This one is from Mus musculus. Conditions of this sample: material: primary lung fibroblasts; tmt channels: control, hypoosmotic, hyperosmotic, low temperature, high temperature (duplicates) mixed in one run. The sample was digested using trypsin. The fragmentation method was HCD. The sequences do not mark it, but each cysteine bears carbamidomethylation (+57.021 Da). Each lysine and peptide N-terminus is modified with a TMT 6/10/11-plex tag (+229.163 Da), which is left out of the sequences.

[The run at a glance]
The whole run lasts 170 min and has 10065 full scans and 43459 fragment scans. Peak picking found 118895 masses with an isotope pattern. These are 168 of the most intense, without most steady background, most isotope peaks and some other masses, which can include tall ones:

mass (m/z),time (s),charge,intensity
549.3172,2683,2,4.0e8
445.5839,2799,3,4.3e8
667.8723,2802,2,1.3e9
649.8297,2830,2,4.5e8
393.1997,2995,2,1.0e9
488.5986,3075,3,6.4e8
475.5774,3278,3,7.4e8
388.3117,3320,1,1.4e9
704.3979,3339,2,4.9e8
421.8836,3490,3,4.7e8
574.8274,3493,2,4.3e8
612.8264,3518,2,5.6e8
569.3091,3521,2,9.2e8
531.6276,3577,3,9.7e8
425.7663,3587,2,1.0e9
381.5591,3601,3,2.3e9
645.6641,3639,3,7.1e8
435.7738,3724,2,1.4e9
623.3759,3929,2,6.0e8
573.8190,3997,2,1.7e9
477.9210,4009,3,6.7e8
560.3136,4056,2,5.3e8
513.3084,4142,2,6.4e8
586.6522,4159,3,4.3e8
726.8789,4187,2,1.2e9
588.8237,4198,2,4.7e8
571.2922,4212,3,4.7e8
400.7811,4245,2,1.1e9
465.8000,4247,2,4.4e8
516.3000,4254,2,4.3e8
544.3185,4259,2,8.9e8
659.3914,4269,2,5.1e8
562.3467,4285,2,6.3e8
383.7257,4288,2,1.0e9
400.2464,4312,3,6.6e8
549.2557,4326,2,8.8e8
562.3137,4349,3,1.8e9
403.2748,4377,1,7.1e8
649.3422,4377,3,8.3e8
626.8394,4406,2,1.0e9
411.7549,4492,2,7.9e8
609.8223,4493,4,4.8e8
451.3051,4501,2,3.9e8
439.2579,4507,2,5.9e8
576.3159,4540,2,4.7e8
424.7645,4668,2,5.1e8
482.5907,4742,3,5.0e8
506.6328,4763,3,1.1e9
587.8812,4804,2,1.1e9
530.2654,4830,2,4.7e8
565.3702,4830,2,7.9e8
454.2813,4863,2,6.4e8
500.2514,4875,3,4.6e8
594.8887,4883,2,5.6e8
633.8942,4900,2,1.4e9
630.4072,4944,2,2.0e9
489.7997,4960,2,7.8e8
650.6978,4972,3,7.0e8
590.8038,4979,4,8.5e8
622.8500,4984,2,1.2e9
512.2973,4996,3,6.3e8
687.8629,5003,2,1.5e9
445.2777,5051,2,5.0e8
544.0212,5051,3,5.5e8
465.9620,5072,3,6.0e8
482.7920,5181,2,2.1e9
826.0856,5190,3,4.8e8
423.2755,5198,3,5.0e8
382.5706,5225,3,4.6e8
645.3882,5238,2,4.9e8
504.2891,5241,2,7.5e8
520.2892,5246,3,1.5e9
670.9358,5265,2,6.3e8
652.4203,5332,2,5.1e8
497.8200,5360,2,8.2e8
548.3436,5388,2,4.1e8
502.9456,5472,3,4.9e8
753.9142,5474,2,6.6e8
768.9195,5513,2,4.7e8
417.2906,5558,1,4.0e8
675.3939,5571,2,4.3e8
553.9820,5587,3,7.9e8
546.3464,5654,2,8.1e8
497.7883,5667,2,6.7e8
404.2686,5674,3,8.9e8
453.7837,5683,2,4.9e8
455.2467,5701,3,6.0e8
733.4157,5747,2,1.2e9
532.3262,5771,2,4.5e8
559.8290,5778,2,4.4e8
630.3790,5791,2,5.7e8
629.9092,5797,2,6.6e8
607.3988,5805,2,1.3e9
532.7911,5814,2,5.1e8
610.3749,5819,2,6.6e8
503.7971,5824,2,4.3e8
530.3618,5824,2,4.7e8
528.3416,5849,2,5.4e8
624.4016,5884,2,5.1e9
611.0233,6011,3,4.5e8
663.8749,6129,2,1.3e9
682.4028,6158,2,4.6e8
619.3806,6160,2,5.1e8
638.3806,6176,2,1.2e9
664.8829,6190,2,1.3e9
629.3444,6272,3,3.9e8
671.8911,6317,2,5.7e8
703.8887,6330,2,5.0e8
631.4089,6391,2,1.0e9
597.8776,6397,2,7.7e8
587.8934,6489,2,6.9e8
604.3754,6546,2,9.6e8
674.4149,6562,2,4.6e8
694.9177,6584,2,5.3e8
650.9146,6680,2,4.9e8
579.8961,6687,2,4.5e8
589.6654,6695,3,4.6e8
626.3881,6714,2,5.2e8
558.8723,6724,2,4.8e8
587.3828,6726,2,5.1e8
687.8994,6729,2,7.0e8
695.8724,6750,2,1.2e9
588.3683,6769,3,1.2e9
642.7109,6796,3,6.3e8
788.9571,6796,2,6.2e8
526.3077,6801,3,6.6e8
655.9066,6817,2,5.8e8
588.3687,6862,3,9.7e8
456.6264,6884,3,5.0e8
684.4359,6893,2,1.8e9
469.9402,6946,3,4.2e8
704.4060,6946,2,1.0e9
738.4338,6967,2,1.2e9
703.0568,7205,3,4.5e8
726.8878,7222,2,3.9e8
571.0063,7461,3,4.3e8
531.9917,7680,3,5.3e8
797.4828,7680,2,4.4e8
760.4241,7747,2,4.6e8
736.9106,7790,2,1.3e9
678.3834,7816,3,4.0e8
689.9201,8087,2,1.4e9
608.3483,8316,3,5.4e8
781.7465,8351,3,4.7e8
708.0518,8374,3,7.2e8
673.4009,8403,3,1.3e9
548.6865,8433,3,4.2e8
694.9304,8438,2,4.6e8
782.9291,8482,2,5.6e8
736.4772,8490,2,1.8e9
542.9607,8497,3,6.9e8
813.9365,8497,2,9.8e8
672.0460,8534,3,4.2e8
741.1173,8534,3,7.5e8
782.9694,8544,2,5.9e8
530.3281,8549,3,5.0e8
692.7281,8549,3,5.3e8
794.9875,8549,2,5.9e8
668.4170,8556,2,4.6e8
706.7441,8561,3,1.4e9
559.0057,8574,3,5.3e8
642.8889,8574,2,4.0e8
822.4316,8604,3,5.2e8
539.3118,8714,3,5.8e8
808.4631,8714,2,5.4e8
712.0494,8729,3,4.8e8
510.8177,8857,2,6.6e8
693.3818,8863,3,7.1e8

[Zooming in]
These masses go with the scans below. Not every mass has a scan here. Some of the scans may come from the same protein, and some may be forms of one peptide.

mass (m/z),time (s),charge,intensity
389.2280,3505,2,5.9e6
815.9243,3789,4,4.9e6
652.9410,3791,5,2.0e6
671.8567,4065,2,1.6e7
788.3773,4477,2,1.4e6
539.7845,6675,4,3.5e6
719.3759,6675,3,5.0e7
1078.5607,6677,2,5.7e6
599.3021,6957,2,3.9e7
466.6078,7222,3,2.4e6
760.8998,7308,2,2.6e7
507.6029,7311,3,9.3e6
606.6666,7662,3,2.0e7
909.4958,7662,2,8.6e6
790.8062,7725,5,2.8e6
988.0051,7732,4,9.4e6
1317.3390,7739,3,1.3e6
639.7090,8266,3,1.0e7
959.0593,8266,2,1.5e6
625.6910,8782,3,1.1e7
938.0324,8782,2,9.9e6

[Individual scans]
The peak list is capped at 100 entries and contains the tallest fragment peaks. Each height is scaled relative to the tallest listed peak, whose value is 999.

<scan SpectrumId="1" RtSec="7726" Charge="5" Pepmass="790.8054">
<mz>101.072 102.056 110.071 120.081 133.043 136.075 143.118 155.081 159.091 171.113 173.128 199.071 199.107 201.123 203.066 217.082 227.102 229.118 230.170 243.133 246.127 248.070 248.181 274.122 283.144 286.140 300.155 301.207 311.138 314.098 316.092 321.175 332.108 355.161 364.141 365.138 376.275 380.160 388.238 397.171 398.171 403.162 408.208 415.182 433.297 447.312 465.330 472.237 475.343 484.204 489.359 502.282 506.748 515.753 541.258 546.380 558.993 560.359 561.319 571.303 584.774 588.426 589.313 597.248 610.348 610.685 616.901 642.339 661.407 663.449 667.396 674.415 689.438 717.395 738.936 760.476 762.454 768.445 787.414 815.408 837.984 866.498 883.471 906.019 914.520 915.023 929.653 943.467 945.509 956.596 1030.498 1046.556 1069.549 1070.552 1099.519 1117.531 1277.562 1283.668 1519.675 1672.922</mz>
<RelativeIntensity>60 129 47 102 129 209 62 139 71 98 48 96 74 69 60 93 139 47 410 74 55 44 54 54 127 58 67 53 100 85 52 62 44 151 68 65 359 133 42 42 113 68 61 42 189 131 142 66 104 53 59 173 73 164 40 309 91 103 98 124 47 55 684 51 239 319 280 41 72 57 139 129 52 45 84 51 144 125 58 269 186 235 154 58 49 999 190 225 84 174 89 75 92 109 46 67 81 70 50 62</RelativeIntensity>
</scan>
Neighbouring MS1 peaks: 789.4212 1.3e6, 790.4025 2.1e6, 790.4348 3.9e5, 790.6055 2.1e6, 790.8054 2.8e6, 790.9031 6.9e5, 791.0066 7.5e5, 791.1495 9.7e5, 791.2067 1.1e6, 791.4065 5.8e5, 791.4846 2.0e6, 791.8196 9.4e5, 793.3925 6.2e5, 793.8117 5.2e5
Hits: {"ASNSPEQSSCLEGLDSEVPGPTEDLKTDLGK isolated at M+2": 0.99}
Protein: Leucine-rich repeat flightless-interacting protein 1 (Lrrfip1, Q3UZ39)
Assignments: 915.02: y13 2+ | 589.31: b4 | 230.17: cleaved tag | 376.28: y1 | 610.69: y13 3+ isotope | 546.38: y3 | 616.90: y7 2+ | 815.41: b6 | 610.35: y13 3+ | 866.50: y12 2+ | 943.47: b7 | 433.30: y2 | 837.98: y11 2+ | 502.28: b3 | 355.16: int PEQ | 762.45: y5 | 227.10: int PE | 155.08: int PG | 674.42: y8 2+ | 133.04: imm(C(cam)) | 102.06: imm(E) | 571.30: b4-H2O | 560.36: y6 2+ | 561.32: a4 | 171.11: int GL | 199.07: int SE-H2O | 217.08: int SE | 558.99: y11 3+ | 1030.50: b8 | 314.10: int DSE-H2O | 738.94: y9 2+ | 1277.56: b10 | 199.11: int PT | 243.13: int LE | 661.41: y4 | 201.12: int LD-CO | 403.16: int CLE | 300.16: int LEG | 1117.53: b9 | 143.12: int GL-CO | 101.07: imm(Q) | 203.07: int DS | 906.02: y13-H2O 2+ | 286.14: int GLD | 787.41: a6 | 246.13: int CL-CO | 274.12: int CL | 301.21: b1 | 597.25: int PGPTED | 1519.68: b12 | 229.12: int LD | 1099.52: b9-H2O | 332.11: int DSE | 248.07: int SC | 388.24: b2 | 415.18: int EGLD

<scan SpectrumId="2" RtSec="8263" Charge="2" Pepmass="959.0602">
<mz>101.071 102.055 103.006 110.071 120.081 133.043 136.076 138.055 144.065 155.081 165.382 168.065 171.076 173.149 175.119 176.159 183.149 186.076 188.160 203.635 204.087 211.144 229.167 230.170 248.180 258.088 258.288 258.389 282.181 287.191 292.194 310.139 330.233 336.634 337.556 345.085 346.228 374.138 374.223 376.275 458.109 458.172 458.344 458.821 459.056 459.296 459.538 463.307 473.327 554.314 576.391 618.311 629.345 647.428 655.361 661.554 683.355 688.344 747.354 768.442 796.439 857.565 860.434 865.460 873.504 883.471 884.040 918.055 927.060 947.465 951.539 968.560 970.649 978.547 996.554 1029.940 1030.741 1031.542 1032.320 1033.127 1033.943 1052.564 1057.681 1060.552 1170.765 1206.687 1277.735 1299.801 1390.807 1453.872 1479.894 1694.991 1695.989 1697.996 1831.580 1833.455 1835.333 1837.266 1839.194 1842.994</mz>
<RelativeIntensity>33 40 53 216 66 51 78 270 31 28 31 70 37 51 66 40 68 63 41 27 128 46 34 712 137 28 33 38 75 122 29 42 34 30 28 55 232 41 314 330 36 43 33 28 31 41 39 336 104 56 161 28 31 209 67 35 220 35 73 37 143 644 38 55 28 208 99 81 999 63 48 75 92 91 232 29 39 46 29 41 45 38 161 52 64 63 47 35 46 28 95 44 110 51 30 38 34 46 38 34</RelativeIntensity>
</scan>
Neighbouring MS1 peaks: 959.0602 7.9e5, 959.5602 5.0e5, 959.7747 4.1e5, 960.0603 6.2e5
Hits: {"GSPM[Oxidation]EISLPIALSK": 0.99}
Protein: Leukotriene A-4 hydrolase (Lta4h, P24527)
Assignments: 927.06: precursor-CH4SO 2+ | 230.17: cleaved tag | 857.57: y6 | 463.31: y2 | 376.28: y1 | 374.22: b2 | 996.55: b8-CH4SO | 346.23: a2 | 683.36: b5-CH4SO | 647.43: y4 | 883.47: b7-CH4SO | 576.39: y3 | 1057.68: y8 | 796.44: b6-CH4SO | 287.19: b1 | 1479.89: y12-CH4SO | 970.65: y7 | 282.18: int PIA | 747.35: b5 | 1170.77: y9 | 1206.69: b10-CH4SO | 947.47: b7 | 554.31: b4-CH4SO | 1060.55: b8 | 1277.74: b11-CH4SO | 1390.81: b12-CH4SO | 374.14: int PM[Oxidation]E | 102.06: imm(E) | 860.43: b6 | 1299.80: y10 | 618.31: b4

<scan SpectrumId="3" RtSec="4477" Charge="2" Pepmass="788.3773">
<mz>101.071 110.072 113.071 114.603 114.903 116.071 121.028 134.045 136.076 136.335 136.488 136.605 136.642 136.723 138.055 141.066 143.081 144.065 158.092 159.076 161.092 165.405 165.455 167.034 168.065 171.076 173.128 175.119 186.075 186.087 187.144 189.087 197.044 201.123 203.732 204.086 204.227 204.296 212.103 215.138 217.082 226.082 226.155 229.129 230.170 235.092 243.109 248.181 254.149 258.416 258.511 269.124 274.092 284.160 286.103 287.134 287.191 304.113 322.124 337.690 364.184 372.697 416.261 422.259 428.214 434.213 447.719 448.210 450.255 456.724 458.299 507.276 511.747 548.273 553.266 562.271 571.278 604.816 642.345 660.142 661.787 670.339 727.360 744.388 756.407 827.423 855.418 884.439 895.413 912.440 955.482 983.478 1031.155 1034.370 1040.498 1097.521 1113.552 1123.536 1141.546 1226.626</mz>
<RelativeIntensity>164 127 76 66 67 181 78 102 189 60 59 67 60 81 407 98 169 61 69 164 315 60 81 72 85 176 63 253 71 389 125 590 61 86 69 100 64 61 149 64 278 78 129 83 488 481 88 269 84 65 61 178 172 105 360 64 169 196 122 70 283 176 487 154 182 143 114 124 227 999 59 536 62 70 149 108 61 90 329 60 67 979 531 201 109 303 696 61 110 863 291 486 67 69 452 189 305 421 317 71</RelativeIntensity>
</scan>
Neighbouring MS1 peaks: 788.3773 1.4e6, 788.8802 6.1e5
Hits: {"GYGYGQGAGTLSTD": 0.99}
Protein: Cysteine and glycine-rich protein 1 (Csrp1, P97315)
Assignments: 670.34: b4 | 912.44: b7 | 855.42: b6 | 507.28: b3 | 727.36: b5 | 230.17: cleaved tag | 983.48: b8 | 235.09: y2 | 1040.50: b9 | 1123.54: b10-H2O | 186.09: int GAG | 642.35: a4 | 1141.55: b10 | 1113.55: a10 | 827.42: a6 | 955.48: a8 | 217.08: y2-H2O | 450.26: b2 | 304.11: y3-H2O | 136.08: imm(Y) | 287.19: b1 | 101.07: imm(Q) | 422.26: a2 | 322.12: y3 | 895.41: b7-NH3 | 134.05: y1 | 243.11: int GQG | 287.13: int GAGT | 884.44: a7

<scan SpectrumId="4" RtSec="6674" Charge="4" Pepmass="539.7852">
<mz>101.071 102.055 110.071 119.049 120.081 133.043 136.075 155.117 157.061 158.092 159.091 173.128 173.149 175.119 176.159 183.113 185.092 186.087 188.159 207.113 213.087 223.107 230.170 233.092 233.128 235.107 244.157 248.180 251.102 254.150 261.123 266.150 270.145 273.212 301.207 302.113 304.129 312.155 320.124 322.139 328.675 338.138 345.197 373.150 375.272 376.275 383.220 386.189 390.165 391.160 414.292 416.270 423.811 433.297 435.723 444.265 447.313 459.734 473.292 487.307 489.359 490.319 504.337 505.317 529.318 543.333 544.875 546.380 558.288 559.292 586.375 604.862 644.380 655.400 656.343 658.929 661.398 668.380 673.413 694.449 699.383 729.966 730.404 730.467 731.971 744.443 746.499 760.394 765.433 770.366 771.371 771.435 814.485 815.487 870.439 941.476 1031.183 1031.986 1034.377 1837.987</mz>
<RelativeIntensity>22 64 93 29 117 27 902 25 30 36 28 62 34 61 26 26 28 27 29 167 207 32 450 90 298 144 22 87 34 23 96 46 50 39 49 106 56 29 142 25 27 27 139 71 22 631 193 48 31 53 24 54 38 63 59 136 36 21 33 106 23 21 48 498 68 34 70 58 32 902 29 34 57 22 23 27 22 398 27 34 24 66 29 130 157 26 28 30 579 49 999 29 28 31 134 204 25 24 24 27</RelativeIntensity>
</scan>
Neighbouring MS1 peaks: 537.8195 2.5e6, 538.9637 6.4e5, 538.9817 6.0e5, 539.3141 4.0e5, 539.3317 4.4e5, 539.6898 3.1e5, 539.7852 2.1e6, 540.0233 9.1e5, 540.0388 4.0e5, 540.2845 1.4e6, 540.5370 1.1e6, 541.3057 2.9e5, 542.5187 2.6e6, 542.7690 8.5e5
Hits: {"DVDPDVAYSSIPYEK": 0.99}
Protein: Leukotriene A-4 hydrolase (Lta4h, P24527)
Assignments: 771.37: b5 | 136.08: imm(Y) | 559.29: b3 | 376.28: y1 | 765.43: y4 | 505.32: y2 | 230.17: cleaved tag | 668.38: y3 | 233.13: int PY-CO | 213.09: int DP | 941.48: b7 | 383.22: y4 2+ | 207.11: int AY-CO | 235.11: int AY | 345.20: b1 | 444.27: b2 | 870.44: b6 | 487.31: y2-H2O | 261.12: int PY | 233.09: int YS-H2O | 102.06: imm(E) | 304.13: int AYS-H2O | 416.27: a2 | 251.10: int YS | 223.11: int YS-CO | 390.17: int PYE | 312.16: int VDP | 185.09: int DP-CO | 322.14: int AYS | 656.34: b4 | 244.16: y2-H2O 2+

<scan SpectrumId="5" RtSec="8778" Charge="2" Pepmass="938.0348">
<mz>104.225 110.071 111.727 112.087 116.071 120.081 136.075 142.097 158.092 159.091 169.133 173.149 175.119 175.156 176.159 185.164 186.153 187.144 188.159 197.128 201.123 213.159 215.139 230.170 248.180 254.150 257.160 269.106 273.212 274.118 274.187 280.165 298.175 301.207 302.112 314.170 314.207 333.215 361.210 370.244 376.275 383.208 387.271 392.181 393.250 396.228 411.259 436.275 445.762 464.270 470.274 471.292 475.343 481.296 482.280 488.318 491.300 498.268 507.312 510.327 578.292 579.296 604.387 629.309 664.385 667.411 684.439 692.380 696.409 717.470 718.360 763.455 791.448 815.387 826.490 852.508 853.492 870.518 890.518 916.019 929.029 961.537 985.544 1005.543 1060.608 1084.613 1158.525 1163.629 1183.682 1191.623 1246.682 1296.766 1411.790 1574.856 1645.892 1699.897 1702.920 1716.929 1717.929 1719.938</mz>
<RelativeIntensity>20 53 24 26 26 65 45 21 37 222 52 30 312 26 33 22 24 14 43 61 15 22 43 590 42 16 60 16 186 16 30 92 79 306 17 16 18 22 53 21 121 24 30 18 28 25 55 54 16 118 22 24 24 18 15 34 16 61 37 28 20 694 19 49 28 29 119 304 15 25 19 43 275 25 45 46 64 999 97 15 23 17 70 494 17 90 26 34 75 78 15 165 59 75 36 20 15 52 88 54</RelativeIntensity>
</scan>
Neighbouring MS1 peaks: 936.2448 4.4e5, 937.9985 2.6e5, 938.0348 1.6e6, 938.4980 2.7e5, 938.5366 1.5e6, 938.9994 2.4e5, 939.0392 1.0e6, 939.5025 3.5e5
Hits: {"AYDLVVDWPVTLVR": 0.99}
Protein: NADH dehydrogenase [ubiquinone] 1 beta subcomplex subunit 10 (Ndufb10, Q9DCS9)
Assignments: 870.52: y7 | 579.30: b3 | 230.17: cleaved tag | 1005.54: b7 | 175.12: y1 | 301.21: b1 | 692.38: b4 | 791.45: b5 | 159.09: imm(W) | 273.21: a1 | 1296.77: y11 | 684.44: y6 | 464.27: b2 | 890.52: b6 | 280.17: int PVT-H2O | 1084.61: y9 | 298.18: int PVT | 1191.62: b8 | 1183.68: y10 | 1574.86: y13 | 985.54: y8 | 853.49: y7-NH3 | 197.13: int PV | 257.16: y2-NH3 | 1411.79: y12 | 411.26: int PVTL | 436.28: a2 | 169.13: int PV-CO | 852.51: y7-H2O | 136.08: imm(Y) | 763.46: a5 | 215.14: int TL | 158.09: y1-NH3 | 1163.63: a8 | 488.32: y4 | 274.19: y2 | 387.27: y3 | 667.41: y6-NH3 | 664.39: a4 | 510.33: int PVTLV | 112.09: imm(R-NH3) | 471.29: y4-NH3 | 383.21: int WPV | 929.03: precursor-H2O 2+ | 213.16: int LV | 185.16: int LV-CO | 370.24: y3-NH3 | 314.21: int VTL | 392.18: int YDL | 302.11: int DW | 274.12: int DW-CO | 314.17: int VVD | 201.12: int VT | 187.14: int TL-CO
Likely also present: MHMWVEDLLDK, 2+, precursor 938.00. Ions: 376.28: y1 | 491.30: y2 | 498.27: b2 | 604.39: y3 | 629.31: b3 | 717.47: y4 | 815.39: b4 | 961.54: y6 | 1060.61: y7 | 1158.53: b7 | 1246.68: y8

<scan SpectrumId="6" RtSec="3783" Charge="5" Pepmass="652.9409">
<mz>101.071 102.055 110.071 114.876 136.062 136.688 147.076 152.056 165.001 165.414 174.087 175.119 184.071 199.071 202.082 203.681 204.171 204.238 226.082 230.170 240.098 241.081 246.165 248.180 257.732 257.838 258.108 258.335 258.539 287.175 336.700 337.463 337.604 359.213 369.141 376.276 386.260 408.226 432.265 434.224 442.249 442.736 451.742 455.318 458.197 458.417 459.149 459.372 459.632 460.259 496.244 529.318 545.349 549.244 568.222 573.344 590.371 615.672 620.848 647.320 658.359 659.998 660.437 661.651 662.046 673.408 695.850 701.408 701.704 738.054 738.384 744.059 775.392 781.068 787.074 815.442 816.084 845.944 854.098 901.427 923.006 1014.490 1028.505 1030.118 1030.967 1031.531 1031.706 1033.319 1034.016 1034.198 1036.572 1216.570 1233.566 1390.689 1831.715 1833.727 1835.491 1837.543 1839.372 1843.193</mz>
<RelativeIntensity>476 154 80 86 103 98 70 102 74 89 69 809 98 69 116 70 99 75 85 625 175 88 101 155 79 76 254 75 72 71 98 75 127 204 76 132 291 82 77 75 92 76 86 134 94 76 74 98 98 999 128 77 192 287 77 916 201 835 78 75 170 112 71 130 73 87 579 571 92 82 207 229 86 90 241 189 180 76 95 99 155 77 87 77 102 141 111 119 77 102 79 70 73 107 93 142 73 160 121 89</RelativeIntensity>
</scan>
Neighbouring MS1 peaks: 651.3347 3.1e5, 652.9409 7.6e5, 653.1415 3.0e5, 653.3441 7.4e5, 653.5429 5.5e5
Hits: {"ETLQNSEQEQPKPNTGKDCVDR": 0.99}
Protein: Leucine-rich repeat flightless-interacting protein 1 (Lrrfip1, Q3UZ39)
Assignments: 460.26: b2 | 573.34: b3 | 615.67: y12 3+ | 175.12: y1 | 230.17: cleaved tag | 695.85: y10 2+ | 701.41: b4 | 101.07: imm(Q) | 549.24: y4 | 258.11: int EQ | 787.07: y16 3+ | 744.06: y15 3+ | 359.21: b1 | 545.35: a3 | 815.44: b5 | 816.08: y17 3+ | 240.10: int EQ-H2O | 658.36: y13 3+ | 923.01: y12 2+ | 102.06: imm(E) | 455.32: int PK | 202.08: int NS | 1390.69: y10 | 184.07: int NS-H2O | 854.10: y18 3+ | 442.25: b2-H2O | 673.41: a4 | 1014.49: b7-NH3 | 432.27: a2 | 647.32: y9 2+ | 174.09: int NS-CO

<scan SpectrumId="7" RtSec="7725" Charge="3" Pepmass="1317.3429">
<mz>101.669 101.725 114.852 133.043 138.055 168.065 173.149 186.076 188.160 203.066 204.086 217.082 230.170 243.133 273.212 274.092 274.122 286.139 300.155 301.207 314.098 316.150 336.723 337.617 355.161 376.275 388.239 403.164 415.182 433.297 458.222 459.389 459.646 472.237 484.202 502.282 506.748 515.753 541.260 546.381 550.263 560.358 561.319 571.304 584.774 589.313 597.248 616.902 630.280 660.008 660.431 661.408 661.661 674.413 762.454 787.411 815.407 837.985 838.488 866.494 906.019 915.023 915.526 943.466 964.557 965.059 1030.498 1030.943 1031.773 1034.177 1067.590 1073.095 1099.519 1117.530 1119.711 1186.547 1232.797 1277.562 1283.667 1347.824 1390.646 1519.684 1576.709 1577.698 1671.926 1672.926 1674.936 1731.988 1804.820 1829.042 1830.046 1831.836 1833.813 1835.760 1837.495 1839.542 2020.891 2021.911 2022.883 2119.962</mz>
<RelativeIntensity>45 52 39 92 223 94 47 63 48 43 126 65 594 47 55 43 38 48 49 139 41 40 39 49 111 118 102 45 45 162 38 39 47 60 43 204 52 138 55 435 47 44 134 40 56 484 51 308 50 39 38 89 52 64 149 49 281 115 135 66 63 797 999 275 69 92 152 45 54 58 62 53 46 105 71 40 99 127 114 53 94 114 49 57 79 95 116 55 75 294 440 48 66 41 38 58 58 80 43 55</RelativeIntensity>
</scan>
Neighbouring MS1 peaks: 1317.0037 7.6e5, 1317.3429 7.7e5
Hits: {"ASNSPEQSSCLEGLDSEVPGPTEDLKTDLGK isolated at M+2": 0.99}
Protein: Leucine-rich repeat flightless-interacting protein 1 (Lrrfip1, Q3UZ39)
Assignments: 915.53: y13 2+ isotope | 915.02: y13 2+ | 230.17: cleaved tag | 589.31: b4 | 1830.05: y13 isotope | 546.38: y3 | 616.90: y7 2+ | 1829.04: y13 | 815.41: b6 | 943.47: b7 | 502.28: b3 | 433.30: y2 | 1030.50: b8 | 762.45: y5 | 301.21: b1 | 838.49: y11 2+ isotope | 561.32: a4 | 1277.56: b10 | 376.28: y1 | 837.99: y11 2+ | 1519.68: b12 | 355.16: int PEQ | 1117.53: b9 | 388.24: b2 | 1232.80: y7 | 1390.65: b11 | 133.04: imm(C(cam)) | 965.06: y14 2+ isotope | 661.41: y4 | 2021.91: b17 isotope | 1804.82: b15 | 1119.71: y6 | 964.56: y14 2+ | 866.49: y12 2+ | 217.08: int SE | 674.41: y8 2+ | 906.02: y13-H2O 2+ | 2020.89: b17 | 1731.99: y12 | 2119.96: b18 | 273.21: a1 | 1347.82: y8 | 597.25: int PGPTED | 1576.71: b13 | 787.41: a6 | 300.16: int LEG | 286.14: int GLD | 243.13: int LE | 1099.52: b9-H2O | 415.18: int EGLD | 403.16: int CLE | 560.36: y6 2+ | 203.07: int DS | 316.15: int LDS | 571.30: b4-H2O | 274.12: int CL

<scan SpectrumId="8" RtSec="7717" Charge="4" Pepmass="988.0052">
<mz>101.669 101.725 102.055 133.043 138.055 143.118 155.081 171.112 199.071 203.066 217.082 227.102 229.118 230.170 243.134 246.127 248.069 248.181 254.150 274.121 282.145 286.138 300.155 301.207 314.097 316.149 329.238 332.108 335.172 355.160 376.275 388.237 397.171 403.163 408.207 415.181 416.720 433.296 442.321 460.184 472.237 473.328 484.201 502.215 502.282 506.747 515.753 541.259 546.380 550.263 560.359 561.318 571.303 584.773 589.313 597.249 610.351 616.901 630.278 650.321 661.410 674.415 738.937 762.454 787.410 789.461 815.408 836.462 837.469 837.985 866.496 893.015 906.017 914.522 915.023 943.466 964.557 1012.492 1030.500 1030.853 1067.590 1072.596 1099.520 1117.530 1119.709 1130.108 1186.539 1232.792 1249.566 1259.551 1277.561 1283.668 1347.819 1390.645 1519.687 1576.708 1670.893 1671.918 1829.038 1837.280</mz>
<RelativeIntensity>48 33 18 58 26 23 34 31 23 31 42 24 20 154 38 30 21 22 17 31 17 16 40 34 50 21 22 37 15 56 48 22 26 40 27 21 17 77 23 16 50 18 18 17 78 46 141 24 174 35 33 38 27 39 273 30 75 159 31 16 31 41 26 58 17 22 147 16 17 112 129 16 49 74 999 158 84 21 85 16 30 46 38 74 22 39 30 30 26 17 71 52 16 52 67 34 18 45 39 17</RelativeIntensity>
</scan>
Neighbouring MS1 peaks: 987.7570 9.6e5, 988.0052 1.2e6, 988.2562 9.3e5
Hits: {"ASNSPEQSSCLEGLDSEVPGPTEDLKTDLGK isolated at M+1": 0.99}
Protein: Leucine-rich repeat flightless-interacting protein 1 (Lrrfip1, Q3UZ39)
Assignments: 915.02: y13 2+ | 589.31: b4 | 546.38: y3 | 616.90: y7 2+ | 943.47: b7 | 230.17: cleaved tag | 815.41: b6 | 866.50: y12 2+ | 837.99: y11 2+ | 1030.50: b8 | 964.56: y14 2+ | 502.28: b3 | 433.30: y2 | 610.35: y13 3+ | 1117.53: b9 | 1277.56: b10 | 1519.69: b12 | 133.04: imm(C(cam)) | 762.45: y5 | 355.16: int PEQ | 1390.65: b11 | 314.10: int DSE-H2O | 906.02: y13-H2O 2+ | 376.28: y1 | 1072.60: y16 2+ | 217.08: int SE | 674.42: y8 2+ | 300.16: int LEG | 403.16: int CLE | 1130.11: y17 2+ | 1829.04: y13 | 1099.52: b9-H2O | 561.32: a4 | 243.13: int LE | 332.11: int DSE | 155.08: int PG | 1576.71: b13 | 301.21: b1 | 560.36: y6 2+ | 171.11: int GL | 661.41: y4 | 274.12: int CL | 203.07: int DS | 1232.79: y7 | 246.13: int CL-CO | 597.25: int PGPTED | 571.30: b4-H2O | 738.94: y9 2+ | 1249.57: a10 | 227.10: int PE | 199.07: int SE-H2O | 143.12: int GL-CO | 1119.71: y6 | 789.46: y10 2+ | 388.24: b2 | 1012.49: b8-H2O | 316.15: int LDS | 415.18: int EGLD | 248.07: int SC | 229.12: int LD | 102.06: imm(E) | 282.15: int LEG-H2O | 1259.55: b10-H2O | 254.15: int VPG | 787.41: a6 | 286.14: int GLD | 460.18: int CLEG | 1347.82: y8

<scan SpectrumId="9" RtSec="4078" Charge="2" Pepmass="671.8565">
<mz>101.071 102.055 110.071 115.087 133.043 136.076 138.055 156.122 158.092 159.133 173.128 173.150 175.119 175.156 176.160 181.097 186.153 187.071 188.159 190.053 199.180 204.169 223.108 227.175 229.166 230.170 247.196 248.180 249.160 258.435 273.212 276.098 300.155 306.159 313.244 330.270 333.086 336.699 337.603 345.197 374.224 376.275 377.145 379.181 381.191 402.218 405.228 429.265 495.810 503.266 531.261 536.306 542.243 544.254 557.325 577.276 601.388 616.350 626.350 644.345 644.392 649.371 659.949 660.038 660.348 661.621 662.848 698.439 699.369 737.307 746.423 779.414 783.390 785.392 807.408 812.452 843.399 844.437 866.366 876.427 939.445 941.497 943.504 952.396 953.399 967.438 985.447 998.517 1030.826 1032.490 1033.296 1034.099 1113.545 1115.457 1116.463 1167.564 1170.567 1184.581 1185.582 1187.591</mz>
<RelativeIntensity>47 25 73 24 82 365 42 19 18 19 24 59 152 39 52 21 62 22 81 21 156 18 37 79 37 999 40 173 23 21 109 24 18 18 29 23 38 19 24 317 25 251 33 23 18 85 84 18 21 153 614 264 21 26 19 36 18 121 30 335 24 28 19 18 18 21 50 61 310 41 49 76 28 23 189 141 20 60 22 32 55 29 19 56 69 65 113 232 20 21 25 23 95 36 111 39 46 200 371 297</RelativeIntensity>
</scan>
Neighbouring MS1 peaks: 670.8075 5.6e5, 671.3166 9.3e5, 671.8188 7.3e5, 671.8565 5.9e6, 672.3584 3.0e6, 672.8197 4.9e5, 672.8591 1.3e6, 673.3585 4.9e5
Hits: {"DGEIYCK": 0.80, "DGELYCK": 0.15}
Mass alone cannot separate the I and L versions.
Protein: Cysteine and glycine-rich protein 1 (Csrp1, P97315) (or a close relative)
Assignments for the first candidate: 230.17: cleaved tag | 531.26: b3 | 136.08: imm(Y) | 644.35: b4 | 345.20: b1 | 699.37: y3 | 536.31: y2 | 376.28: y1 | 998.52: y6 | 807.41: b5 | 503.27: a3 | 812.45: y4 | 616.35: a4 | 402.22: b2 | 133.04: imm(C(cam)) | 779.41: a5 | 967.44: b6 | 939.45: a6 | 662.85: precursor-H2O 2+ | 941.50: y5 | 374.22: a2 | 102.06: imm(E) | 300.16: int GEI
Likely also present: AQGATGEVYCPSGEK, 3+, precursor 671.34. Ions: 429.27: b2 | 557.33: b4 | 649.37: y4 | 746.42: y5 | 844.44: b7 | 943.50: b8

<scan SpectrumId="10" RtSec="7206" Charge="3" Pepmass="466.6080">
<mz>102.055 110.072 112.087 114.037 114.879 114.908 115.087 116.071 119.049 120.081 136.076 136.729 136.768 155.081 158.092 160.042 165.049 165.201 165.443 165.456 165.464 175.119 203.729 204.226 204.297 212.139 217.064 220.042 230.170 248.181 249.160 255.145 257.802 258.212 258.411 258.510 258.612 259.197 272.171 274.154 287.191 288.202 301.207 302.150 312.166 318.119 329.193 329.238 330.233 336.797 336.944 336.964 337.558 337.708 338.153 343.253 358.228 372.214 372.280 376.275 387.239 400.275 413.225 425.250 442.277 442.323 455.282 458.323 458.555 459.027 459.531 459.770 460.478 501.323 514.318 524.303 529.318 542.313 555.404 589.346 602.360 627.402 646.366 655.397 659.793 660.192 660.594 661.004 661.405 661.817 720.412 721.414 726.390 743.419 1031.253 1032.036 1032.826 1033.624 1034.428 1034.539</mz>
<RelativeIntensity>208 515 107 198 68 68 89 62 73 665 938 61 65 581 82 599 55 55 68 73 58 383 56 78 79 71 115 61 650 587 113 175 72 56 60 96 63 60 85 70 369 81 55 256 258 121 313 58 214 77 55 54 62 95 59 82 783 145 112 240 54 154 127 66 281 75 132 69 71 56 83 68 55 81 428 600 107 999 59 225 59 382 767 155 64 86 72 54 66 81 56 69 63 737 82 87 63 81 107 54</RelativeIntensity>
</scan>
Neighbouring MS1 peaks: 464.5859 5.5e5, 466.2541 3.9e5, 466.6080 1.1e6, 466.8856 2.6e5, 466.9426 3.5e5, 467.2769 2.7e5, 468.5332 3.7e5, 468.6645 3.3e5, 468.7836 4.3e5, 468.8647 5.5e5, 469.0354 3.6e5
Hits: {"GAPSLPGFLGPR": 0.99}
Protein: Leucine zipper putative tumor suppressor 2 (Lzts2, Q91YU6)
Assignments: 542.31: b4 | 358.23: b2 | 646.37: y6 | 743.42: y7 | 120.08: imm(F) | 230.17: cleaved tag | 524.30: b4-H2O | 155.08: int PG | 514.32: a4 | 175.12: y1 | 627.40: a5 | 287.19: b1 | 329.19: y3 | 442.28: y4 | 312.17: y3-NH3 | 302.15: int PGF | 589.35: y5 | 330.23: a2 | 255.15: y2-NH3 | 655.40: b5 | 372.21: y7 2+ | 455.28: b3 | 112.09: imm(R-NH3) | 272.17: y2 | 158.09: y1-NH3 | 425.25: y4-NH3 | 726.39: y7-NH3 | 259.20: a1

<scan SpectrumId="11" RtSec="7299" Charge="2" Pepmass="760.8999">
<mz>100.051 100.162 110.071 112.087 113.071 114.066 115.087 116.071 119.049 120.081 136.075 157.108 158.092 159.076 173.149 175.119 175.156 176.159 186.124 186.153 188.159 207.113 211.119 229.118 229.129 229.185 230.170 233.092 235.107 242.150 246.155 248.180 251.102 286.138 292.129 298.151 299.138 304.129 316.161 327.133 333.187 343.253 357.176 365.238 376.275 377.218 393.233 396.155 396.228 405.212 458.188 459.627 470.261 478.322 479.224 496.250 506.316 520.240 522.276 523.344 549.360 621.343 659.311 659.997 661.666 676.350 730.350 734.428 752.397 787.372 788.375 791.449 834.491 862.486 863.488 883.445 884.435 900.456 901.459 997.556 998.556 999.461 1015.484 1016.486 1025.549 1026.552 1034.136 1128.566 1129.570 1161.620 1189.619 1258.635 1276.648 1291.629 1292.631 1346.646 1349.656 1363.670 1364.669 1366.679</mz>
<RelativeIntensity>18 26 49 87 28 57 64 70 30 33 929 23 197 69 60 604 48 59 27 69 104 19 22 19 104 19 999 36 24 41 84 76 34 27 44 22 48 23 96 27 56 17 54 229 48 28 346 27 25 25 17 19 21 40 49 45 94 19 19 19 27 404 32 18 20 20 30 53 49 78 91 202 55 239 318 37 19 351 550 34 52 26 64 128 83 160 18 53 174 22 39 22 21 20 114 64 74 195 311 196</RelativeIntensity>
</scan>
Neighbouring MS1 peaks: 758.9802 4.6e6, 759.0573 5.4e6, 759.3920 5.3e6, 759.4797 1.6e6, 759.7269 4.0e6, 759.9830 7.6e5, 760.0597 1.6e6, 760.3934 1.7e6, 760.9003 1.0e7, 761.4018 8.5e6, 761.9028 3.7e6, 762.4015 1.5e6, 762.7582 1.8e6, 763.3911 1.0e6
Hits: {"YLDLGAYYSAR": 0.99}
Protein: NADH dehydrogenase [ubiquinone] 1 beta subcomplex subunit 10 (Ndufb10, Q9DCS9)
Assignments: 230.17: cleaved tag | 136.08: imm(Y) | 175.12: y1 | 621.34: b3 | 900.46: y8 | 393.23: b1 | 862.49: b6 | 365.24: a1 | 791.45: b5 | 158.09: y1-NH3 | 229.13: y2-NH3 | 316.16: y3-NH3 | 506.32: b2 | 112.09: imm(R-NH3) | 246.16: y2 | 1025.55: b7 | 787.37: y7 | 159.08: int SA | 1015.48: y9 | 333.19: y3 | 834.49: a6 | 357.18: int DLGA | 734.43: b4 | 1128.57: y10 | 479.22: y4-NH3 | 299.14: int YY-CO | 496.25: y4 | 292.13: int GAY | 242.15: int LGA | 478.32: a2 | 233.09: int YS-H2O | 997.56: a7 | 251.10: int YS | 659.31: y5 | 730.35: y6 | 286.14: int DLG | 327.13: int YY | 405.21: int LGAY | 235.11: int AY | 157.11: y1-H2O | 207.11: int AY-CO | 229.12: int LD

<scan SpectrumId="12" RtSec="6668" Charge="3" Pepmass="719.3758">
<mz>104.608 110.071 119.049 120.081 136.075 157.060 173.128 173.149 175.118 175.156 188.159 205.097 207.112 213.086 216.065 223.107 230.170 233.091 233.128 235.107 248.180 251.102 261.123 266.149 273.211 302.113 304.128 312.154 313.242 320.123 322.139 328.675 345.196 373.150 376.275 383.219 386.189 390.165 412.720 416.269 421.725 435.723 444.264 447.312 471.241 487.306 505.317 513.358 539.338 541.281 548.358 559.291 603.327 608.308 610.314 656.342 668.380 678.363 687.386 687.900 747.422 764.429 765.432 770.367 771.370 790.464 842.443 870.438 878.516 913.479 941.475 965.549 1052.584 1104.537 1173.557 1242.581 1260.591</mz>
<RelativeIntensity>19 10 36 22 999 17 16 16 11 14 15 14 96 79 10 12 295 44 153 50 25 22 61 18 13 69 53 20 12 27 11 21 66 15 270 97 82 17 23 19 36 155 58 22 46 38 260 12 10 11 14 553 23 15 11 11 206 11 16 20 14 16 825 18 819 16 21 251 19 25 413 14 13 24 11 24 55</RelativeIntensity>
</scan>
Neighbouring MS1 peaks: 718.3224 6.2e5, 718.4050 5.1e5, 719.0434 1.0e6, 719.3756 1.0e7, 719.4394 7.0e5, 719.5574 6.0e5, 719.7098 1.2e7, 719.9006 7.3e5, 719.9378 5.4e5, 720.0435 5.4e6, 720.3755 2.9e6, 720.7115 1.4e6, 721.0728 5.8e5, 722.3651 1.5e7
Same neutral mass as scan 4, at another charge and at about the same time. The peaks in common include scan 4's b5, b6, b7, y1, y2, y3, y4 and y4 2+.
Hits: {"DVDPDVAYSSIPYEK": 0.99}
Protein: Leukotriene A-4 hydrolase (Lta4h, P24527)
Assignments: 136.08: imm(Y) | 765.43: y4 | 771.37: b5 | 559.29: b3 | 941.48: b7 | 230.17: cleaved tag | 376.28: y1 | 505.32: y2 | 870.44: b6 | 668.38: y3 | 233.13: int PY-CO | 383.22: y4 2+ | 207.11: int AY-CO | 213.09: int DP | 345.20: b1 | 261.12: int PY | 444.26: b2 | 1260.59: b10-H2O | 304.13: int AYS-H2O | 235.11: int AY | 233.09: int YS-H2O | 487.31: y2-H2O | 913.48: a7 | 1104.54: b8 | 251.10: int YS | 842.44: a6 | 312.15: int VDP | 878.52: y5 | 416.27: a2 | 390.17: int PYE | 965.55: y6 | 747.42: y4-H2O | 1052.58: y7 | 223.11: int YS-CO | 322.14: int AYS | 541.28: b3-H2O | 1173.56: b9-H2O | 656.34: b4

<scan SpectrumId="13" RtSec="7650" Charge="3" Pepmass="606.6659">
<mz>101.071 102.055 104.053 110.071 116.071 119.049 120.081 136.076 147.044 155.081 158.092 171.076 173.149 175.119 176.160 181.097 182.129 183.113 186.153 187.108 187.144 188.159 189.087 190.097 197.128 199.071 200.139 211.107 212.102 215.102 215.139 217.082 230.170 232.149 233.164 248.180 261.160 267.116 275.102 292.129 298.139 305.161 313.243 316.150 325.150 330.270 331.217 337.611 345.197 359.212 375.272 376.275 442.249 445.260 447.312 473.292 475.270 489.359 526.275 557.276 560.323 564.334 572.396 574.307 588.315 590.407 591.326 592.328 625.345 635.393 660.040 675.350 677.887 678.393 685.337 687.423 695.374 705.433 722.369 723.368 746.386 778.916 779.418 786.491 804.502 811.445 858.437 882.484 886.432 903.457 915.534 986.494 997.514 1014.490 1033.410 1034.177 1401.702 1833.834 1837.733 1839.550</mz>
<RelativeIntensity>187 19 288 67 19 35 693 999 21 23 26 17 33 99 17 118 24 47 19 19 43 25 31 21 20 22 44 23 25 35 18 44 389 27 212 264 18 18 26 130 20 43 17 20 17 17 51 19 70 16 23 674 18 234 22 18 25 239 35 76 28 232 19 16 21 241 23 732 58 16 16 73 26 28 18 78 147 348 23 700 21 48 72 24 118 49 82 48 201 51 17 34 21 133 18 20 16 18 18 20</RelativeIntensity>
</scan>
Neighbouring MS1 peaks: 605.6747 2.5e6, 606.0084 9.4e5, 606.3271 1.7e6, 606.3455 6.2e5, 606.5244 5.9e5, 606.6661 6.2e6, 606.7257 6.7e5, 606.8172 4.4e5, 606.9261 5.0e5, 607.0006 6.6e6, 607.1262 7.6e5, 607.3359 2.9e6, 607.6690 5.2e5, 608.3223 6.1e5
Hits: {"TNFMYQVDTLK": 0.99}
Protein: Leucine-rich repeat flightless-interacting protein 1 (Lrrfip1, Q3UZ39)
Assignments: 136.08: imm(Y) | 592.33: b3 | 723.37: b4 | 120.08: imm(F) | 376.28: y1 | 230.17: cleaved tag | 705.43: y4 | 104.05: imm(M) | 590.41: y3 | 489.36: y2 | 445.26: b2 | 564.33: a3 | 886.43: b5 | 101.07: imm(Q) | 695.37: a4 | 1014.49: b6 | 292.13: int YQ | 804.50: y5 | 858.44: a5 | 687.42: y4-H2O | 331.22: b1 | 217.08: int DT | 187.14: int TL-CO | 215.10: int VD | 986.49: a6 | 189.09: int DT-CO | 786.49: y5-H2O | 199.07: int DT-H2O | 316.15: int VDT | 197.13: int TL-H2O | 298.14: int VDT-H2O | 187.11: int VD-CO | 572.40: y3-H2O | 215.14: int TL | 915.53: y6-NH3

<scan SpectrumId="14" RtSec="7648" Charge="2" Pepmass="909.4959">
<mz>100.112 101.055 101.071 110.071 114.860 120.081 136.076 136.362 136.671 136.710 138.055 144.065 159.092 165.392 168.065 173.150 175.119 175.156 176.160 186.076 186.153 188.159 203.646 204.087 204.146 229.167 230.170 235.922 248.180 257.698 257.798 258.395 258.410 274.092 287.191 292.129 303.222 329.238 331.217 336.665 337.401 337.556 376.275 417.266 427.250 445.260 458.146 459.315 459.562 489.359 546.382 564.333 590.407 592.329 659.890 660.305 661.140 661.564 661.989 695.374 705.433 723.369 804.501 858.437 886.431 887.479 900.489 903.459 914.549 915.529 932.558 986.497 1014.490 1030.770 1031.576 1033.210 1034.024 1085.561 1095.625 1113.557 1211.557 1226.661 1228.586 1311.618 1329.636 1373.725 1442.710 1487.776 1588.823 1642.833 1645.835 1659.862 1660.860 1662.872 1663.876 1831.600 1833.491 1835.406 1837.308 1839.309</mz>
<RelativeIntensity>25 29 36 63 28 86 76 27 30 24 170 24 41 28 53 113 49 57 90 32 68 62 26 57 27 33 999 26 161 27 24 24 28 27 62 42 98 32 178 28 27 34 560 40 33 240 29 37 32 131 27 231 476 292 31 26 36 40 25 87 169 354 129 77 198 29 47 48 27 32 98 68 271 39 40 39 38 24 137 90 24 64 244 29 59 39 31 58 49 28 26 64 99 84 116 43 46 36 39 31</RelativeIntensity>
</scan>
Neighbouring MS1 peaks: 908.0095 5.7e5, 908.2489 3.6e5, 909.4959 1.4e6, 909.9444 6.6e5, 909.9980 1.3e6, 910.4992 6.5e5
The same neutral mass as scan 13, in a different charge state and at about the same time. Shared peaks include scan 13's b4, b5, b6, y1, y2, y3, y4 and y5.
Hits: {"TNFMYQVDTLK": 0.99}
Protein: Leucine-rich repeat flightless-interacting protein 1 (Lrrfip1, Q3UZ39)
Assignments: 230.17: cleaved tag | 376.28: y1 | 590.41: y3 | 723.37: b4 | 592.33: b3 | 1014.49: b6 | 1228.59: b8 | 445.26: b2 | 564.33: a3 | 886.43: b5 | 331.22: b1 | 705.43: y4 | 1095.63: y7 | 489.36: y2 | 804.50: y5 | 303.22: a1 | 932.56: y6 | 1113.56: b7 | 695.37: a4 | 120.08: imm(F) | 858.44: a5 | 136.08: imm(Y) | 986.50: a6 | 1226.66: y8 | 1329.64: b9 | 1487.78: y10 | 900.49: precursor-H2O 2+ | 292.13: int YQ | 417.27: a2 | 1373.73: y9 | 101.07: imm(Q) | 427.25: b2-H2O | 915.53: y6-NH3 | 1442.71: b10 | 1311.62: b9-H2O | 914.55: y6-H2O | 1211.56: b8-NH3 | 1085.56: a7

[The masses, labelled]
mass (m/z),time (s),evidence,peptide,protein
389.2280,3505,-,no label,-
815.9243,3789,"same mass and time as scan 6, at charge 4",ETLQNSEQEQPKPNTGKDCVDR,Lrrfip1
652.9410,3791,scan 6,ETLQNSEQEQPKPNTGKDCVDR,Lrrfip1
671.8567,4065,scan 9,DGEIYCK (I or L uncertain),Csrp1 (or a close relative)
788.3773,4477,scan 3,GYGYGQGAGTLSTD,Csrp1
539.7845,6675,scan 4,DVDPDVAYSSIPYEK,Lta4h
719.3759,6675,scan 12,DVDPDVAYSSIPYEK,Lta4h
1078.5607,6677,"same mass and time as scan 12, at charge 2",DVDPDVAYSSIPYEK,Lta4h
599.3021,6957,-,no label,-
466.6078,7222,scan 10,GAPSLPGFLGPR,Lzts2
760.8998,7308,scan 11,YLDLGAYYSAR,Ndufb10
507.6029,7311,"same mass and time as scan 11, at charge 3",YLDLGAYYSAR,Ndufb10
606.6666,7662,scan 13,TNFMYQVDTLK,Lrrfip1
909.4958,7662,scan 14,TNFMYQVDTLK,Lrrfip1
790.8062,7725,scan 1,ASNSPEQSSCLEGLDSEVPGPTEDLKTDLGK isolated at M+2,Lrrfip1
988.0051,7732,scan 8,ASNSPEQSSCLEGLDSEVPGPTEDLKTDLGK isolated at M+1,Lrrfip1
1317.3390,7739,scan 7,ASNSPEQSSCLEGLDSEVPGPTEDLKTDLGK isolated at M+2,Lrrfip1
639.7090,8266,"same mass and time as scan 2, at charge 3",GSPM[Oxidation]EISLPIALSK,Lta4h
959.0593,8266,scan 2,GSPM[Oxidation]EISLPIALSK,Lta4h
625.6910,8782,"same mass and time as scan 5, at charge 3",AYDLVVDWPVTLVR,Ndufb10
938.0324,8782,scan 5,AYDLVVDWPVTLVR,Ndufb10

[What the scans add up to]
- Scans 1, 6, 7, 8, 13 and 14: 3 peptides of Leucine-rich repeat flightless-interacting protein 1 (Lrrfip1, Q3UZ39). These scans cover residues 130-140, 260-281 and 345-375 of its 729 residues.
- Scans 2, 4 and 12: 2 peptides of Leukotriene A-4 hydrolase (Lta4h, P24527). These scans cover residues 84-97 and 372-386 of its 611 residues.
- Scans 3 and 9: 2 peptides of Cysteine and glycine-rich protein 1 (Csrp1, P97315). These scans cover residues 70-83 and 162-168 of its 193 residues. 1 of the peptides could also come from a close relative.
- Scans 5 and 11: 2 peptides of NADH dehydrogenase [ubiquinone] 1 beta subcomplex subunit 10 (Ndufb10, Q9DCS9). These scans cover residues 36-49 and 143-153 of its 176 residues.